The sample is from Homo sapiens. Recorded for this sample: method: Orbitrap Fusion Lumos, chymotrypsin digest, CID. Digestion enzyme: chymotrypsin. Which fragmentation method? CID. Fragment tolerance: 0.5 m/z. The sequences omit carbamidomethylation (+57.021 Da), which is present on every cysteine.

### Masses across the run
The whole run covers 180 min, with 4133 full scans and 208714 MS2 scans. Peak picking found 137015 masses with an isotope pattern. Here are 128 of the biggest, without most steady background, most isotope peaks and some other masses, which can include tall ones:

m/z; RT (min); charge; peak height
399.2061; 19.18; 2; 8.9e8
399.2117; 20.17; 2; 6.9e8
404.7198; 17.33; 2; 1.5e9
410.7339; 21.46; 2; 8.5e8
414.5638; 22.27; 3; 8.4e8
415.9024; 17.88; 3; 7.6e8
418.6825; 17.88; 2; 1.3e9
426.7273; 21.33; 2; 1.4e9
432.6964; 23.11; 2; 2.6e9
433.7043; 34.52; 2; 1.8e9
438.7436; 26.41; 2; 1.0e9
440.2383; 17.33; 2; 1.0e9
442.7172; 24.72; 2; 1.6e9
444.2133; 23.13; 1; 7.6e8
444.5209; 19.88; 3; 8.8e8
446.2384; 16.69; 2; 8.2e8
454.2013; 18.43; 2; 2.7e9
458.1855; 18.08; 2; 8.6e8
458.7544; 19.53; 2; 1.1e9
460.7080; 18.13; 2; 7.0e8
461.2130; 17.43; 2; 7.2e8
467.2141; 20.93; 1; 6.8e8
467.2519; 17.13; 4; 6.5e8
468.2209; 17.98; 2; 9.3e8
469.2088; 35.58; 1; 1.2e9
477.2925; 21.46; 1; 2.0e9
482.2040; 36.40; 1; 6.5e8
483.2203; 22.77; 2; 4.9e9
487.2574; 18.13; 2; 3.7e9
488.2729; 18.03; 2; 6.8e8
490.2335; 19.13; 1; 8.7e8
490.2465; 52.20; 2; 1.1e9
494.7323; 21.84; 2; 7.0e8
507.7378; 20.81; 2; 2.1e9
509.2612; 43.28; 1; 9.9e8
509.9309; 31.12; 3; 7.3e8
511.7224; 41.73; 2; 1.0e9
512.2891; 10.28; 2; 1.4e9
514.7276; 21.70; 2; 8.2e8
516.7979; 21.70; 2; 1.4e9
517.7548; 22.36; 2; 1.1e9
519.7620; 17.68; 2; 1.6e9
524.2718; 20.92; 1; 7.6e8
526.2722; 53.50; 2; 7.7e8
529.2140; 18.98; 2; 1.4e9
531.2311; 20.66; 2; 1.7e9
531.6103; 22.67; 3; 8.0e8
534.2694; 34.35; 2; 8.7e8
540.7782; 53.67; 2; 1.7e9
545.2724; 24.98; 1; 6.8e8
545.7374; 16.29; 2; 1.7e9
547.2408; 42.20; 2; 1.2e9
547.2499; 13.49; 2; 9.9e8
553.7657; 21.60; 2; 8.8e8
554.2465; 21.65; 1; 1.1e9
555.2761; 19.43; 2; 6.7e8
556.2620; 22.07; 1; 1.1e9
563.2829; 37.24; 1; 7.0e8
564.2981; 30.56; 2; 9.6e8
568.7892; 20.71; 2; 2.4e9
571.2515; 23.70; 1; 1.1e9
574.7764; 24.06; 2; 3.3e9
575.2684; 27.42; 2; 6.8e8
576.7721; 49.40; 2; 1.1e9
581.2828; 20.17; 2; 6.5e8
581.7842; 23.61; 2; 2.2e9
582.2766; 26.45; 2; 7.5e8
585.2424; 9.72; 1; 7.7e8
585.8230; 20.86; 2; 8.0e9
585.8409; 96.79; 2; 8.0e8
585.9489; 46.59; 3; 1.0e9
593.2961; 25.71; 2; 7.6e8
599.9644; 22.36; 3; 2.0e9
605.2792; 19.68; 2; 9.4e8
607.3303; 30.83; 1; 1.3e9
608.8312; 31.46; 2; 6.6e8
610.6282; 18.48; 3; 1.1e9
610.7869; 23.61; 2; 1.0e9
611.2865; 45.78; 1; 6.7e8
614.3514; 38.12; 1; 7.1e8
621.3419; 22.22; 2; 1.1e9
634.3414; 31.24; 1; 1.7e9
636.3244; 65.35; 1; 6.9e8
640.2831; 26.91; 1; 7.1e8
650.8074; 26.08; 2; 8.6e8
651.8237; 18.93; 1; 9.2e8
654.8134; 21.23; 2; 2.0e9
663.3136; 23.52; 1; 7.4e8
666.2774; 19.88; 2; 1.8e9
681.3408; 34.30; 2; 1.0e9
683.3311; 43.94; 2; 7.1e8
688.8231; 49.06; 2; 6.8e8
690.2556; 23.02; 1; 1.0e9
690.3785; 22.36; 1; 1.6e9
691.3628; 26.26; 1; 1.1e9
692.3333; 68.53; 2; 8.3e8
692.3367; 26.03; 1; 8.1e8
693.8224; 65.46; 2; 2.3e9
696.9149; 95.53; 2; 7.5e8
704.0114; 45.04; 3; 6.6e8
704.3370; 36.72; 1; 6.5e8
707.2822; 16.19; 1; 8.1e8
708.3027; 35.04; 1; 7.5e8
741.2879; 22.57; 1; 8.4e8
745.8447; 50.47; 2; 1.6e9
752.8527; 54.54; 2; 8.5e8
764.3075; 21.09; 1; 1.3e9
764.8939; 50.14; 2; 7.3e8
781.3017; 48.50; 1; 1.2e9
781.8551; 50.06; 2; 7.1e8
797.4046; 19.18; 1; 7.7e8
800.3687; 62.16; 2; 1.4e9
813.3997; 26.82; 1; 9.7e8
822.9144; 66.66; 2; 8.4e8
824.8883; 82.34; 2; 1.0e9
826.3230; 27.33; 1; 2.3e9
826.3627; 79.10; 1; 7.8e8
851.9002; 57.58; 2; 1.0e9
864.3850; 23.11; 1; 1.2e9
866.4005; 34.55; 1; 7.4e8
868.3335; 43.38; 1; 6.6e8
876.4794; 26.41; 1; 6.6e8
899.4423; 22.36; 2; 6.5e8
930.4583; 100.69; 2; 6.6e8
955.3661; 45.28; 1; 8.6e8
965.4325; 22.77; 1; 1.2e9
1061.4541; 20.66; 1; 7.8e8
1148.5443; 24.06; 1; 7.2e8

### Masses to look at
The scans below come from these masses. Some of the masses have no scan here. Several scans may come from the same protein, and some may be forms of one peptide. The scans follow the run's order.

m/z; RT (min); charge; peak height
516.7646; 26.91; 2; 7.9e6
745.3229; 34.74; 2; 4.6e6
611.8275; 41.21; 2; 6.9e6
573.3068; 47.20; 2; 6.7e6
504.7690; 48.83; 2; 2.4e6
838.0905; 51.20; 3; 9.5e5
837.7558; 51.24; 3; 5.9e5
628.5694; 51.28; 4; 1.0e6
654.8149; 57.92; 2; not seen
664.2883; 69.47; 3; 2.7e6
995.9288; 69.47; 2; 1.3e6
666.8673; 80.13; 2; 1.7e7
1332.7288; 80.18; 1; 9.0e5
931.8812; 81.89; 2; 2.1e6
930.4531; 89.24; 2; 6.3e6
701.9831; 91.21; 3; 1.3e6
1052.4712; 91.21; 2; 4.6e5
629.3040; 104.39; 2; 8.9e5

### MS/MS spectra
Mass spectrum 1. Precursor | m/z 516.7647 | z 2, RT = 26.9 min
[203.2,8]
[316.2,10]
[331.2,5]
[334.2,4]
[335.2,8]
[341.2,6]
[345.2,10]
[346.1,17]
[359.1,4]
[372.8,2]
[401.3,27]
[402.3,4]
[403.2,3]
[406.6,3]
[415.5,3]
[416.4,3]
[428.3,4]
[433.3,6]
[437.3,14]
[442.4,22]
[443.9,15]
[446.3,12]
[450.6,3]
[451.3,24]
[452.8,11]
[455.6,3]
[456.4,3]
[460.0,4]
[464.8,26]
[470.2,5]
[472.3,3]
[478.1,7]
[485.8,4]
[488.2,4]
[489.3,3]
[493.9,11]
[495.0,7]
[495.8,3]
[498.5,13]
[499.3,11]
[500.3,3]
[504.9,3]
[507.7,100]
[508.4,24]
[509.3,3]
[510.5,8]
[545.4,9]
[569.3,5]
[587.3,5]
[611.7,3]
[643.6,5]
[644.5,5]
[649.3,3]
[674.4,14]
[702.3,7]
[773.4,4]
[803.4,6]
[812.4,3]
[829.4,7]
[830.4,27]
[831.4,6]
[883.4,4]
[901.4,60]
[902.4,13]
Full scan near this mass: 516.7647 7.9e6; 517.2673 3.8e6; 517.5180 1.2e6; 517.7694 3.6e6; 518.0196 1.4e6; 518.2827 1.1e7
Likeliest peptide: AGTEEVDKAL
Posterior probability: 99%
Ion assignments:
  203.2 y2
  446.3 y4
  545.4 y5
  674.4 y6
  803.4 y7
  452.8 y8 2+
  359.1 b4
  488.2 b5
  587.3 b6
  702.3 b7
  830.4 b8
  901.4 b9
  451.3 b9 2+
  428.3 y4-H2O
  443.9 y8-H2O 2+
  341.2 b4-H2O
  470.2 b5-H2O
  569.3 b6-H2O
  812.4 b8-H2O
  883.4 b9-H2O
  507.7 precursor-H2O 2+
  831.4 b8 13C
  902.4 b9 13C

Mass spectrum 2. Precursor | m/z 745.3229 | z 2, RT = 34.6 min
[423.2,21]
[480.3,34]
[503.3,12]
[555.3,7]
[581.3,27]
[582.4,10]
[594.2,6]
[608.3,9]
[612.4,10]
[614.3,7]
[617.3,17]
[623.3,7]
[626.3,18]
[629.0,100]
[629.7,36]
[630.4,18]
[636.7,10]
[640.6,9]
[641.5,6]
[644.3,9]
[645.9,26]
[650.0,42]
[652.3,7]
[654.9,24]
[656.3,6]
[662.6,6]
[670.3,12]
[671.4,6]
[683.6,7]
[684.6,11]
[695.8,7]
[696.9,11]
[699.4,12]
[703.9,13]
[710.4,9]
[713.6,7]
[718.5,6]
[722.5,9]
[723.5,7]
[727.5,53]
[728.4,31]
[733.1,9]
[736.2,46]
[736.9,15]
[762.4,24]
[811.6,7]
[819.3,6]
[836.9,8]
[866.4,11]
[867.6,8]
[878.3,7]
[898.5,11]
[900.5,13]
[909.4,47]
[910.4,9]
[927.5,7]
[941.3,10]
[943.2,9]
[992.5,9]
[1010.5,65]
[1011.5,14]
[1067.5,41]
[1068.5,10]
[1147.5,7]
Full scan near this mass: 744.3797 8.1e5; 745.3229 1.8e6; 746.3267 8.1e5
Likeliest peptide: VSRCGSN[Deamidated]FTGPSGY
Posterior probability: 95%
Ion assignments:
  423.2 y4
  480.3 y5
  581.3 y6
  728.4 y7
  652.3 y12 2+
  695.8 y13 2+
  503.3 b4
  762.4 b7
  909.4 b8
  1010.5 b9
  1067.5 b10
  626.3 b12 2+
  710.4 y7-H2O
  630.4 b6-NH3
  992.5 b9-H2O
  736.2 precursor-H2O 2+
  582.4 y6 13C
  910.4 b8 13C
  1011.5 b9 13C
  1068.5 b10 13C

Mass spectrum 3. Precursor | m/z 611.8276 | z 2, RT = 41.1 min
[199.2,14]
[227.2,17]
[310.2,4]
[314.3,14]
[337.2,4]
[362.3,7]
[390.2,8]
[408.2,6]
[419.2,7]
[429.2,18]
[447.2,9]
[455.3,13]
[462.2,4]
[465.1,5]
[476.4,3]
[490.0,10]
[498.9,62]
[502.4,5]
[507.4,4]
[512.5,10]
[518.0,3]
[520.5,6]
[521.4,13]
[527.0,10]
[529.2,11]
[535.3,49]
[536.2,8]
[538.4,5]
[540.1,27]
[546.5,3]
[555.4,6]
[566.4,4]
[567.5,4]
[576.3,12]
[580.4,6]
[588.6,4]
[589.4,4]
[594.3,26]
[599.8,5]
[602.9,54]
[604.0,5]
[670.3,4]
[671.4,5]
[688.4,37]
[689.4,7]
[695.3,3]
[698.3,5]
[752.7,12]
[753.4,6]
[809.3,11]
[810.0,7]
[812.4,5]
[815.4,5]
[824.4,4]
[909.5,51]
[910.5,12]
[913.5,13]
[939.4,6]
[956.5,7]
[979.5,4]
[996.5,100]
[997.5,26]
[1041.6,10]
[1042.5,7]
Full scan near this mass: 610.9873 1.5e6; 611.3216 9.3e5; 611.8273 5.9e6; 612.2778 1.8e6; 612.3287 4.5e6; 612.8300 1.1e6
Likeliest peptide: IISPNYPKQY
Posterior probability: 99%
Ion assignments:
  310.2 y2
  535.3 y4
  698.3 y5
  812.4 y6
  909.5 y7
  455.3 y7 2+
  996.5 y8
  498.9 y8 2+
  555.4 y9 2+
  227.2 b2
  314.3 b3
  688.4 b6
  913.5 b8
  1041.6 b9
  521.4 b9 2+
  979.5 y8-NH3
  490.0 y8-H2O 2+
  507.4 b5-H2O
  670.3 b6-H2O
  671.4 b6-NH3
  199.2 a2
  602.9 precursor-H2O 2+
  536.2 y4 13C
  689.4 b6 13C
  910.5 y7 13C
  997.5 y8 13C
  1042.5 b9 13C

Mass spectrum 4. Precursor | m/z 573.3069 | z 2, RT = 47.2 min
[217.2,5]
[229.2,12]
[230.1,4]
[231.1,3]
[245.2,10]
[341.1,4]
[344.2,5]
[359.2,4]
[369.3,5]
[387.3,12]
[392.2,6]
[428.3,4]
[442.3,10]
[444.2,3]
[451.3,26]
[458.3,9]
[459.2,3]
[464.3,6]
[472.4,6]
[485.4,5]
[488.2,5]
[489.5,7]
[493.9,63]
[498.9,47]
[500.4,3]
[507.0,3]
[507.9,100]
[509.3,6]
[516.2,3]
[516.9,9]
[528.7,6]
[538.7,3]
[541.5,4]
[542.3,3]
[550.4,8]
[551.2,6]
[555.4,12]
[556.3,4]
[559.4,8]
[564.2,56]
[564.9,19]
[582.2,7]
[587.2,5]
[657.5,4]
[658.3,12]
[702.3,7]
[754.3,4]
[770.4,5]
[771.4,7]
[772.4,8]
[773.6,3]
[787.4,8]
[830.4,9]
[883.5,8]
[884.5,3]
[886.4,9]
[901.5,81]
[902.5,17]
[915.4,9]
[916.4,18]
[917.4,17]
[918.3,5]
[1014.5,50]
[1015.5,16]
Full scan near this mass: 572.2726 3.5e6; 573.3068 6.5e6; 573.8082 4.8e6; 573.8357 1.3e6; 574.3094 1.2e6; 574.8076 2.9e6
Compared with scan 1, the neutral mass is about 113.08 Da heavier. Shared peaks include that scan's b4, b5, b6, b7, b8, b9 and b9 2+. Shifted by that mass, divided by the ion's charge: that scan's y4 to 559.4 (y5 here), y5 to 658.3 (y6 here), y6 to 787.4 (y7 here), y7 to 916.4 (y8 here), y8 2+ to 509.3 (y9 2+ here).
Likeliest peptide: AGTEEVDKALL
Posterior probability: 99%
Ion assignments:
  245.2 y2
  444.2 y4
  559.4 y5
  658.3 y6
  787.4 y7
  916.4 y8
  509.3 y9 2+
  230.1 b3
  359.2 b4
  488.2 b5
  587.2 b6
  702.3 b7
  830.4 b8
  901.5 b9
  451.3 b9 2+
  1014.5 b10
  507.9 b10 2+
  770.4 y7-NH3
  341.1 b4-H2O
  883.5 b9-H2O
  498.9 b10-H2O 2+
  564.2 precursor-H2O 2+
  902.5 b9 13C
  1015.5 b10 13C

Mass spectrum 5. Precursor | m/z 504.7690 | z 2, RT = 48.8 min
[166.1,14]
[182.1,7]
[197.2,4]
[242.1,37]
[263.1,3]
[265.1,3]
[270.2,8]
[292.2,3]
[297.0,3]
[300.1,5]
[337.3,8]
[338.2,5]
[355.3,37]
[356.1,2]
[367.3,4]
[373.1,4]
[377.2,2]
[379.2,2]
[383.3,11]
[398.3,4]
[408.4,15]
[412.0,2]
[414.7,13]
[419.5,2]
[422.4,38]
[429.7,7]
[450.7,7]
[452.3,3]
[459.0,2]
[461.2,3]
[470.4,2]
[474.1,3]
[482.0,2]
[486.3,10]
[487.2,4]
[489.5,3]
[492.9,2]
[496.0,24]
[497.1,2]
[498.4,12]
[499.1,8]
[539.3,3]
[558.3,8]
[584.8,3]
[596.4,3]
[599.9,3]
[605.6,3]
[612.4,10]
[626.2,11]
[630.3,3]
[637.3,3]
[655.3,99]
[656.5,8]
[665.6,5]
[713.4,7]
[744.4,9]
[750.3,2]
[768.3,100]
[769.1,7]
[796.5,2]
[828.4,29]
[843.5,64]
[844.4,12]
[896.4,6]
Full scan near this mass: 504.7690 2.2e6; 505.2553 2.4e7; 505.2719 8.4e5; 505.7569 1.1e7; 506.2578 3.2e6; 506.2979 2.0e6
Likeliest peptide: RIISCGGVF
Posterior probability: 90%
Ion assignments:
  166.1 y1
  265.1 y2
  379.2 y4
  539.3 y5
  626.2 y6
  270.2 b2
  383.3 b3
  470.4 b4
  630.3 b5
  744.4 b7
  843.5 b8
  422.4 b8 2+
  452.3 b4-H2O
  612.4 b5-H2O
  242.1 a2
  355.3 a3
  496.0 precursor-H2O 2+
  844.4 b8 13C

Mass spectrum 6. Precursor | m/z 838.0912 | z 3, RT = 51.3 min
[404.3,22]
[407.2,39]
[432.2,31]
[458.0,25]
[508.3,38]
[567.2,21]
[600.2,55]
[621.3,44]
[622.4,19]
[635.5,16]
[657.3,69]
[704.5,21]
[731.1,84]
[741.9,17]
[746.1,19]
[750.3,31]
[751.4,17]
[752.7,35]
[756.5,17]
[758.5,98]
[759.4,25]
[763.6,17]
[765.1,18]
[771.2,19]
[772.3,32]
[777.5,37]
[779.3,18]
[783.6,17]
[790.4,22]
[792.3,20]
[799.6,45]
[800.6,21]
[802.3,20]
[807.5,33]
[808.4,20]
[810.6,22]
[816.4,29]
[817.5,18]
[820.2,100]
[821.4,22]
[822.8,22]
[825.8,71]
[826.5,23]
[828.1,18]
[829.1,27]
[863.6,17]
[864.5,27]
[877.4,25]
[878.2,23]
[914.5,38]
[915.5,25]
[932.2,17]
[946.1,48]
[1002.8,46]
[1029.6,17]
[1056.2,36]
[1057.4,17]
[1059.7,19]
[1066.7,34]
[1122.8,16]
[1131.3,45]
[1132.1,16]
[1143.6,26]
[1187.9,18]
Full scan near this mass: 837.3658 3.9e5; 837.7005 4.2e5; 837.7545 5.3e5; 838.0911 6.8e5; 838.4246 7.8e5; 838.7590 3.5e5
Likeliest peptide: HLEARSAVTGSCVNDGVHIIRGY at M+1
Posterior probability: 99%
Ion assignments:
  508.3 y4
  621.3 y5
  758.5 y6
  914.5 y8
  458.0 y8 2+
  1029.6 y9
  1143.6 y10
  1066.7 y20 2+
  1131.3 y21 2+
  1187.9 y22 2+
  864.5 b8
  635.5 b12 2+
  741.9 b14 2+
  799.6 b15 2+
  828.1 b16 2+
  877.4 b17 2+
  946.1 b18 2+
  1002.8 b19 2+
  777.5 b22 3+
  790.4 b15-H2O 2+
  622.4 y5 13C
  759.4 y6 13C
  915.5 y8 13C

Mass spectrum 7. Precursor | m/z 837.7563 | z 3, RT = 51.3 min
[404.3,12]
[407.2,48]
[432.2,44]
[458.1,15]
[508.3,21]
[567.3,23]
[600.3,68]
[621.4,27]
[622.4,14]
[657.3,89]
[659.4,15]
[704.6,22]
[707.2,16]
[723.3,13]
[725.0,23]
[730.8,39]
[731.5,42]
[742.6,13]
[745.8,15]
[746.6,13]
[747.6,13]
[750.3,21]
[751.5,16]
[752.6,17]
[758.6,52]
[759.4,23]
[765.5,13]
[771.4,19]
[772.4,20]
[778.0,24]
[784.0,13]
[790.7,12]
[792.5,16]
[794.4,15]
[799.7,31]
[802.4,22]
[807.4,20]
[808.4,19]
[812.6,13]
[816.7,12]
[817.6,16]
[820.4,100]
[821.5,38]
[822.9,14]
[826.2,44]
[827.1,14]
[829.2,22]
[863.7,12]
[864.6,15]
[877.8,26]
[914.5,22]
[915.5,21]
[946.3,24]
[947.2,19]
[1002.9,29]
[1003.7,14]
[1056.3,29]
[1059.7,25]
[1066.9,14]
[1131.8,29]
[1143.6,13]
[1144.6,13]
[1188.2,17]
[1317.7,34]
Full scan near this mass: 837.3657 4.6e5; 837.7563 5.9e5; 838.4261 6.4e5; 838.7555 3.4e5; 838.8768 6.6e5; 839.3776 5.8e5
Likeliest peptide: HLEARSAVTGSCVNDGVHIIRGY
Posterior probability: 90%
Ion assignments:
  508.3 y4
  621.4 y5
  914.5 y8
  1143.6 y10
  745.8 y13 2+
  1066.9 y20 2+
  765.5 b7
  864.6 b8
  799.7 b15 2+
  877.8 b17 2+
  946.3 b18 2+
  1002.9 b19 2+
  758.6 y6 or b21 3+
  622.4 y5 13C

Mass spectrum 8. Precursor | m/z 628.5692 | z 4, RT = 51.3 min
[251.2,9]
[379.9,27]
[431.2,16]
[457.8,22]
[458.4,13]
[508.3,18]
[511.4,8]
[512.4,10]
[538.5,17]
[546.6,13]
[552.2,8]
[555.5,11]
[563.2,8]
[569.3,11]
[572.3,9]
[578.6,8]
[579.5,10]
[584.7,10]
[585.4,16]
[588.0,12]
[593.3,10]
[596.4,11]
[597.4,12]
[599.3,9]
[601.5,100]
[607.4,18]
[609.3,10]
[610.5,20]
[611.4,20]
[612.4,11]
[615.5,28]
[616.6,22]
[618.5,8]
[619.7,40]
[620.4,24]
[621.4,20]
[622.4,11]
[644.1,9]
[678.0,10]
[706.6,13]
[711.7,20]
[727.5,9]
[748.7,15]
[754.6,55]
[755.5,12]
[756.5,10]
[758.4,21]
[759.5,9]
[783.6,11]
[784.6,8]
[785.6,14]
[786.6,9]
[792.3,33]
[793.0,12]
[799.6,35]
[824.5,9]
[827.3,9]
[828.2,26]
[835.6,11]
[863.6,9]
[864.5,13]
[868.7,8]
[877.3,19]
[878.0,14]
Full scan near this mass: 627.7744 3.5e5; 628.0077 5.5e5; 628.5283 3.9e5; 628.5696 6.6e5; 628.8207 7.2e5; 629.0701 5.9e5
Same neutral mass as scan 7, at another charge and at about the same time. Recurring here: scan 7's b8, b15 2+, y4 and y5.
Likeliest peptide: HLEARSAVTGSCVNDGVHIIRGY
Posterior probability: 99%
Ion assignments:
  508.3 y4
  621.4 y5
  758.4 y6
  824.5 y15 2+
  754.6 y21 3+
  792.3 y22 3+
  251.2 b2
  607.4 b5
  864.5 b8
  555.5 b11 2+
  799.6 b15 2+
  828.2 b16 2+
  868.7 b17-H2O 2+
  759.5 y6 13C

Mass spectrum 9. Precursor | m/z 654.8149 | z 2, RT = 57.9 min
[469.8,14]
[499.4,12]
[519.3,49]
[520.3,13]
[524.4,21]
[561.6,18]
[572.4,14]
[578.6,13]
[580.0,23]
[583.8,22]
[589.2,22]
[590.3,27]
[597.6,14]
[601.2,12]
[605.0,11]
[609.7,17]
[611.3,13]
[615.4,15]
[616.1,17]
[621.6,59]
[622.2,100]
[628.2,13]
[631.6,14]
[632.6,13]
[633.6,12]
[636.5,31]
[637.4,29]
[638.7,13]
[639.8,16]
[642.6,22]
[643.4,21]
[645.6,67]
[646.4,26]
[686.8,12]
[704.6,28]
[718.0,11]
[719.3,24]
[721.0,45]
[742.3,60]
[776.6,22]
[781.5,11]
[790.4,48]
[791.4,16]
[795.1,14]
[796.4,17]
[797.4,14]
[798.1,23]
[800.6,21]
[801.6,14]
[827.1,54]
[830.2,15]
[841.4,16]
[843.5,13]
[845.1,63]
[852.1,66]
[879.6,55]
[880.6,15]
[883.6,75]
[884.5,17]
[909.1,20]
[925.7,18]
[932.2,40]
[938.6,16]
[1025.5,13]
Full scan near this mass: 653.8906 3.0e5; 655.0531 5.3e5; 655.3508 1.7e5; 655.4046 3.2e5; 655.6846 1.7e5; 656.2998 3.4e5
Likeliest peptide: unassigned

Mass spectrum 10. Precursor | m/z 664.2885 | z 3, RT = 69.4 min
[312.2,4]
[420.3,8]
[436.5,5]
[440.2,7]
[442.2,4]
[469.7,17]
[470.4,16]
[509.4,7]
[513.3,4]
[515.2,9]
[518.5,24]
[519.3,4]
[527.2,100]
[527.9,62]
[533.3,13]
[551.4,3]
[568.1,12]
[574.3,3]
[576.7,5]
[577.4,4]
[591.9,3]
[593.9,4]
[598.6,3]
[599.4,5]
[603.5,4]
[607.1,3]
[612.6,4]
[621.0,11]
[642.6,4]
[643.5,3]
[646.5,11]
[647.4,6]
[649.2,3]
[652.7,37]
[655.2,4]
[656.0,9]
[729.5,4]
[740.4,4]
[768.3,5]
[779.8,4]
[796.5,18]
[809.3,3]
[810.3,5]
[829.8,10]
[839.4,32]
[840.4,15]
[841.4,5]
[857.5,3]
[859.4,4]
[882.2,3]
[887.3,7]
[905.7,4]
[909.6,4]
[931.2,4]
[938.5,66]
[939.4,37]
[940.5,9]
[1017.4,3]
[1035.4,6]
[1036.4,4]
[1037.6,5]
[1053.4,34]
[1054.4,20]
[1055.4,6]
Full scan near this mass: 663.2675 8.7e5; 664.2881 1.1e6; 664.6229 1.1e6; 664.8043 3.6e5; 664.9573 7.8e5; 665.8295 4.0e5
Likeliest peptide: KFSDFDVVPSTSCSHDY
Posterior probability: 99%
Ion assignments:
  768.3 y6
  1053.4 y9
  527.2 y9 2+
  576.7 y10 2+
  740.4 b6
  839.4 b7
  420.3 b7 2+
  938.5 b8
  518.5 b9 2+
  612.6 b11 2+
  656.0 b12 2+
  568.1 y10-H2O 2+
  469.7 b8 2+ or y8-H2O 2+
  840.4 b7 13C
  939.4 b8 13C
  1054.4 y9 13C

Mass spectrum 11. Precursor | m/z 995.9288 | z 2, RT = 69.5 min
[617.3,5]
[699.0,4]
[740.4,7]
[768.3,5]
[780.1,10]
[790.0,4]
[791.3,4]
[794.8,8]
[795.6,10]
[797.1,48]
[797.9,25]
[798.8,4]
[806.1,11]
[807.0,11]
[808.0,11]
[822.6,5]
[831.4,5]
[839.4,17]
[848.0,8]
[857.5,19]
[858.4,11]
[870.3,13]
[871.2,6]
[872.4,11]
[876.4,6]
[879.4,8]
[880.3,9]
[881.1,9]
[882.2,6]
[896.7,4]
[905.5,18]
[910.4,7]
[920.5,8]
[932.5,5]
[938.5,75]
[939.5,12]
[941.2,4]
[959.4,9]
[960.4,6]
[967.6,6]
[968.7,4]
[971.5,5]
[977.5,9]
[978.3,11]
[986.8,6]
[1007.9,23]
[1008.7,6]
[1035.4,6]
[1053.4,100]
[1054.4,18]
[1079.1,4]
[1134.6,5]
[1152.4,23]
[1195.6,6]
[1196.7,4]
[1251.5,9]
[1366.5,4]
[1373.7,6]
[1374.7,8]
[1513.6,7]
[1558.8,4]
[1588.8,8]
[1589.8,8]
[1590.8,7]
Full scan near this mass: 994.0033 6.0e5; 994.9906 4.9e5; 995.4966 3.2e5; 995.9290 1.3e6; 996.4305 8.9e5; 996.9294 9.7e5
Same neutral mass as scan 10, in a different charge state and at about the same time. Recurring here: that scan's b6, b7, b8, y6 and y9.
Likeliest peptide: KFSDFDVVPSTSCSHDY
Posterior probability: 99%
Ion assignments:
  768.3 y6
  1053.4 y9
  1152.4 y10
  1251.5 y11
  1366.5 y12
  1513.6 y13
  740.4 b6
  839.4 b7
  938.5 b8
  905.5 b16 2+
  1134.6 y10-H2O
  920.5 b8-H2O
  910.4 a8
  1195.6 a11
  939.5 b8 13C
  1054.4 y9 13C

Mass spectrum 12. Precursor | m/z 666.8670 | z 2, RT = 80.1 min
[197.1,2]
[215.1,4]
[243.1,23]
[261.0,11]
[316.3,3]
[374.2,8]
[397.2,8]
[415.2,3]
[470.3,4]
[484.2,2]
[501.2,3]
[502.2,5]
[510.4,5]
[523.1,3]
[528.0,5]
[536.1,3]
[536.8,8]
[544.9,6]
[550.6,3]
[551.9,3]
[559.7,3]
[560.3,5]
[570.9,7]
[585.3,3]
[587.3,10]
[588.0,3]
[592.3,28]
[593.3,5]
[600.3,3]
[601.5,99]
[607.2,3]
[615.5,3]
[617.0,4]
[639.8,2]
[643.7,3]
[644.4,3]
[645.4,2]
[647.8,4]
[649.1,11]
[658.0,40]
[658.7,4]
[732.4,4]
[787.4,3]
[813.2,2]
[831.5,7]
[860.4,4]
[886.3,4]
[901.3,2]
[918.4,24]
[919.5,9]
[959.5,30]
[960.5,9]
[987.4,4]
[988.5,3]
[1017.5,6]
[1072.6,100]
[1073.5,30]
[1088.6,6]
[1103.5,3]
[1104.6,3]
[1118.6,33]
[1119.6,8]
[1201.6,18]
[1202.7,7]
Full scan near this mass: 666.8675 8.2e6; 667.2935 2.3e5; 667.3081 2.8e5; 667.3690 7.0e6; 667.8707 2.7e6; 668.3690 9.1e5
Likeliest peptide: TITVSDDKVIEL
Posterior probability: 99%
Ion assignments:
  261.0 y2
  374.2 y3
  831.5 y7
  918.4 y8
  1017.5 y9
  1118.6 y10
  215.1 b2
  316.3 b3
  415.2 b4
  502.2 b5
  732.4 b7
  860.4 b8
  959.5 b9
  1072.6 b10
  536.8 b10 2+
  1201.6 b11
  243.1 y2-H2O
  197.1 b2-H2O
  397.2 b4-H2O
  592.3 b11-H2O 2+
  601.5 y5 or b11 2+
  658.0 precursor-H2O 2+
  919.5 y8 13C
  960.5 b9 13C
  1073.5 b10 13C
  1119.6 y10 13C
  1202.7 b11 13C

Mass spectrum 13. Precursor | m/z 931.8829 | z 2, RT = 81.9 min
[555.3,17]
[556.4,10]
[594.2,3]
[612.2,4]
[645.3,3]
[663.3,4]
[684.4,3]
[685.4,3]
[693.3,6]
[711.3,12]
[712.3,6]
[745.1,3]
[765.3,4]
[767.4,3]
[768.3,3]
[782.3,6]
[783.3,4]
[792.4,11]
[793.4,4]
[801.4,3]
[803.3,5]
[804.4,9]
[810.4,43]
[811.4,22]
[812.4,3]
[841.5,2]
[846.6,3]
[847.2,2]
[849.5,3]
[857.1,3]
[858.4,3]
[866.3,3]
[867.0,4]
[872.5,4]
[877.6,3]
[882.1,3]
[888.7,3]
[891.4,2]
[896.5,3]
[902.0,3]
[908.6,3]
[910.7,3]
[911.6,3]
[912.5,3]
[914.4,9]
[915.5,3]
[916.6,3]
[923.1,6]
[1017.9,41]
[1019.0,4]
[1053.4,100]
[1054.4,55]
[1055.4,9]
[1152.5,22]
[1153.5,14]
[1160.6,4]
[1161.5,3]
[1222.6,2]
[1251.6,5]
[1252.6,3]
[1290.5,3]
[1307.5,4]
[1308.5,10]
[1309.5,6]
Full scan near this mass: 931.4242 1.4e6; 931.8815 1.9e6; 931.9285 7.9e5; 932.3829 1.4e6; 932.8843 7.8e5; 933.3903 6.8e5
Compared with scan 11, this peptide measures about 128.09 Da lighter. Shared peaks include that scan's y6, y9, y10 and y11. Moved by the same mass: scan 11's b6 to 612.2 (b5 here), b7 to 711.3 (b6 here), b8 to 810.4 (b7 here).
Likeliest peptide: FSDFDVVPSTSCSHDY
Posterior probability: 90%
Ion assignments:
  768.3 y6
  1053.4 y9
  1152.5 y10
  1251.6 y11
  612.2 b5
  711.3 b6
  810.4 b7
  594.2 b5-H2O
  693.3 b6-H2O
  792.4 b7-H2O
  782.3 a7
  712.3 b6 13C
  793.4 b7-H2O 13C
  811.4 b7 13C
  1054.4 y9 13C
  1153.5 y10 13C
  1252.6 y11 13C

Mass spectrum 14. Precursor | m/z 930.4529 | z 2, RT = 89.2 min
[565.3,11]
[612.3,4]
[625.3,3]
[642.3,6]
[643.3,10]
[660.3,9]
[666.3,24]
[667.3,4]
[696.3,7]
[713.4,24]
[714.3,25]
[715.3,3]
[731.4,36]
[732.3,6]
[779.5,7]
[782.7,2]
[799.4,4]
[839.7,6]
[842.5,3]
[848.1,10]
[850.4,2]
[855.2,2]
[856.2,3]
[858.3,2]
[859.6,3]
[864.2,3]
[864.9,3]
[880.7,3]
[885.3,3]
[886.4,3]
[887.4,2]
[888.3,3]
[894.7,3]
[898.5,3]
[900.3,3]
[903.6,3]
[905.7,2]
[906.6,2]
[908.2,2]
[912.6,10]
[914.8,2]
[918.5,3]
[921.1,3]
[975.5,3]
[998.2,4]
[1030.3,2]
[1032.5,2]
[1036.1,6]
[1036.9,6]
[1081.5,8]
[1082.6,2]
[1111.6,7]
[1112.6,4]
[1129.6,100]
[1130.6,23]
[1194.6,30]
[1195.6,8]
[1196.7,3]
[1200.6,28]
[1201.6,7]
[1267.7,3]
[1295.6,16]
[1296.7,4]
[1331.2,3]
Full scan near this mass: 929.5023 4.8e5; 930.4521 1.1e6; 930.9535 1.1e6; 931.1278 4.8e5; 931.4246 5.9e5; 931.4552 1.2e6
Likeliest peptide: ATGCGNVAPGPVITPSNTF
Posterior probability: 90%
Ion assignments:
  565.3 y5
  666.3 y6
  779.5 y7
  975.5 y9
  1032.5 y10
  1129.6 y11
  1200.6 y12
  660.3 b7
  731.4 b8
  885.3 b10
  1081.5 b12
  1194.6 b13
  1295.6 b14
  1111.6 y11-H2O
  642.3 b7-H2O
  643.3 b7-NH3
  713.4 b8-H2O
  714.3 b8-NH3
  1267.7 a14
  667.3 y6 13C
  715.3 b8-NH3 13C
  732.3 b8 13C
  1082.6 b12 13C
  1130.6 y11 13C
  1195.6 b13 13C
  1201.6 y12 13C
  1296.7 b14 13C

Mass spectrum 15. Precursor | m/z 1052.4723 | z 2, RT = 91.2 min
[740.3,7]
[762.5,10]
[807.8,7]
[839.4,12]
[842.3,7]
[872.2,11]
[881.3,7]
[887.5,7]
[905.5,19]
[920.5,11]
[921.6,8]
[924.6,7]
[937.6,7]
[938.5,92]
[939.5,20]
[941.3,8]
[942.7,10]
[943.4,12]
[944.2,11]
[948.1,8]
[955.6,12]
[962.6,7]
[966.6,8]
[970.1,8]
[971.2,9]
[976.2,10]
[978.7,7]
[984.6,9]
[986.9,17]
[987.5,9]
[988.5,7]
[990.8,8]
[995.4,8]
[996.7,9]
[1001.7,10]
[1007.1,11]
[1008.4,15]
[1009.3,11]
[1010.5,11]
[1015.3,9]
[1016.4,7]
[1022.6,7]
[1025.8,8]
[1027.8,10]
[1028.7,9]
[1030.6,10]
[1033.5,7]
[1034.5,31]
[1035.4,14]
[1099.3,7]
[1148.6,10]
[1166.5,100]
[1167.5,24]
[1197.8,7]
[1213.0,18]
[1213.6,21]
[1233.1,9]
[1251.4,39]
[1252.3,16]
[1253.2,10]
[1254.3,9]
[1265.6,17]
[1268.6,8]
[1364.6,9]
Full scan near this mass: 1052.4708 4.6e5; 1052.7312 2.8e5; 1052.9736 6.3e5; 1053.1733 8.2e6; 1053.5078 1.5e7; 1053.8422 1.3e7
Compared with scan 10, this peptide measures about 113.09 Da heavier. Shared peaks include that scan's b7 and b8. Moved by the same mass: scan 10's y6 to 881.3 (y7 here), y9 to 1166.5 (y10 here).
Likeliest peptide: KFSDFDVVPSTSCSHDYL
Posterior probability: 90%
Ion assignments:
  881.3 y7
  1166.5 y10
  1265.6 y11
  1364.6 y12
  839.4 b7
  938.5 b8
  920.5 b8-H2O
  921.6 b8-H2O 13C
  939.5 b8 13C
  1167.5 y10 13C

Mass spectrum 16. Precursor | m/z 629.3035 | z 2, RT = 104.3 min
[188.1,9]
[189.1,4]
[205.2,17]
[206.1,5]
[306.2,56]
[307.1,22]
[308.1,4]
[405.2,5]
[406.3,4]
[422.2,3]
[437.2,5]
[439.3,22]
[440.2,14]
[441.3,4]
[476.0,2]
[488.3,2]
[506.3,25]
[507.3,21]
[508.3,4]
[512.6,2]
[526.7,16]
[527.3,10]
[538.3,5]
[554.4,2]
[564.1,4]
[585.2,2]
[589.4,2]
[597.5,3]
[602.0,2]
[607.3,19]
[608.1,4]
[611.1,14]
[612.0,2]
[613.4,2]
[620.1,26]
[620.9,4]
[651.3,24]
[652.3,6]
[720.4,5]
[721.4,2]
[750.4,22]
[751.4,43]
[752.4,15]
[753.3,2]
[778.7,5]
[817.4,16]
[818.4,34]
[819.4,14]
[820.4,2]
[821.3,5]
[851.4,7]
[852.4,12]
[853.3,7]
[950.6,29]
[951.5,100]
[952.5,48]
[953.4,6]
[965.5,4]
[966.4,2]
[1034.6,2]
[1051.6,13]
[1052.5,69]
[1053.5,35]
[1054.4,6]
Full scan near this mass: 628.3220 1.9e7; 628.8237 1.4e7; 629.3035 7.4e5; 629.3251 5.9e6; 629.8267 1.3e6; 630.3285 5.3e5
Likeliest peptide: no confident match

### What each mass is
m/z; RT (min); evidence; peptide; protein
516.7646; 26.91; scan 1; AGTEEVDKAL; CUBN
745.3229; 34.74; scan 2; VSRCGSN[Deamidated]FTGPSGY; CUBN
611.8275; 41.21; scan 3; IISPNYPKQY; CUBN
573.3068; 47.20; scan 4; AGTEEVDKALL; CUBN
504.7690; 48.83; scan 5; RIISCGGVF; CUBN
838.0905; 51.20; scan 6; HLEARSAVTGSCVNDGVHIIRGY at M+1; CUBN
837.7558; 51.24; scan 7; HLEARSAVTGSCVNDGVHIIRGY; CUBN
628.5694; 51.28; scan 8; HLEARSAVTGSCVNDGVHIIRGY; CUBN
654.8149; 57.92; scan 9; unassigned; -
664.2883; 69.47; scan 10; KFSDFDVVPSTSCSHDY; CUBN
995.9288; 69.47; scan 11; KFSDFDVVPSTSCSHDY; CUBN
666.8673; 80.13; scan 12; TITVSDDKVIEL; CUBN
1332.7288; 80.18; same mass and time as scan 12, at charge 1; TITVSDDKVIEL; CUBN
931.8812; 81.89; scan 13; FSDFDVVPSTSCSHDY; CUBN
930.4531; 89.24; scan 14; ATGCGNVAPGPVITPSNTF; CUBN
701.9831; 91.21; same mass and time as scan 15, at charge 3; KFSDFDVVPSTSCSHDYL; CUBN
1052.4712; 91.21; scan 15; KFSDFDVVPSTSCSHDYL; CUBN
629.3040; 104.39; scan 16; unassigned; -

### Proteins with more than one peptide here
- Scans 1, 2, 3, 4, 5, 6, 7, 8, 10, 11, 12, 13, 14 and 15: 11 peptides of Cubilin (CUBN, O60494). These scans cover residues 2869-2898, 2917-2940, 2966-2988, 3033-3041 and 3067-3096 of its 3623 residues.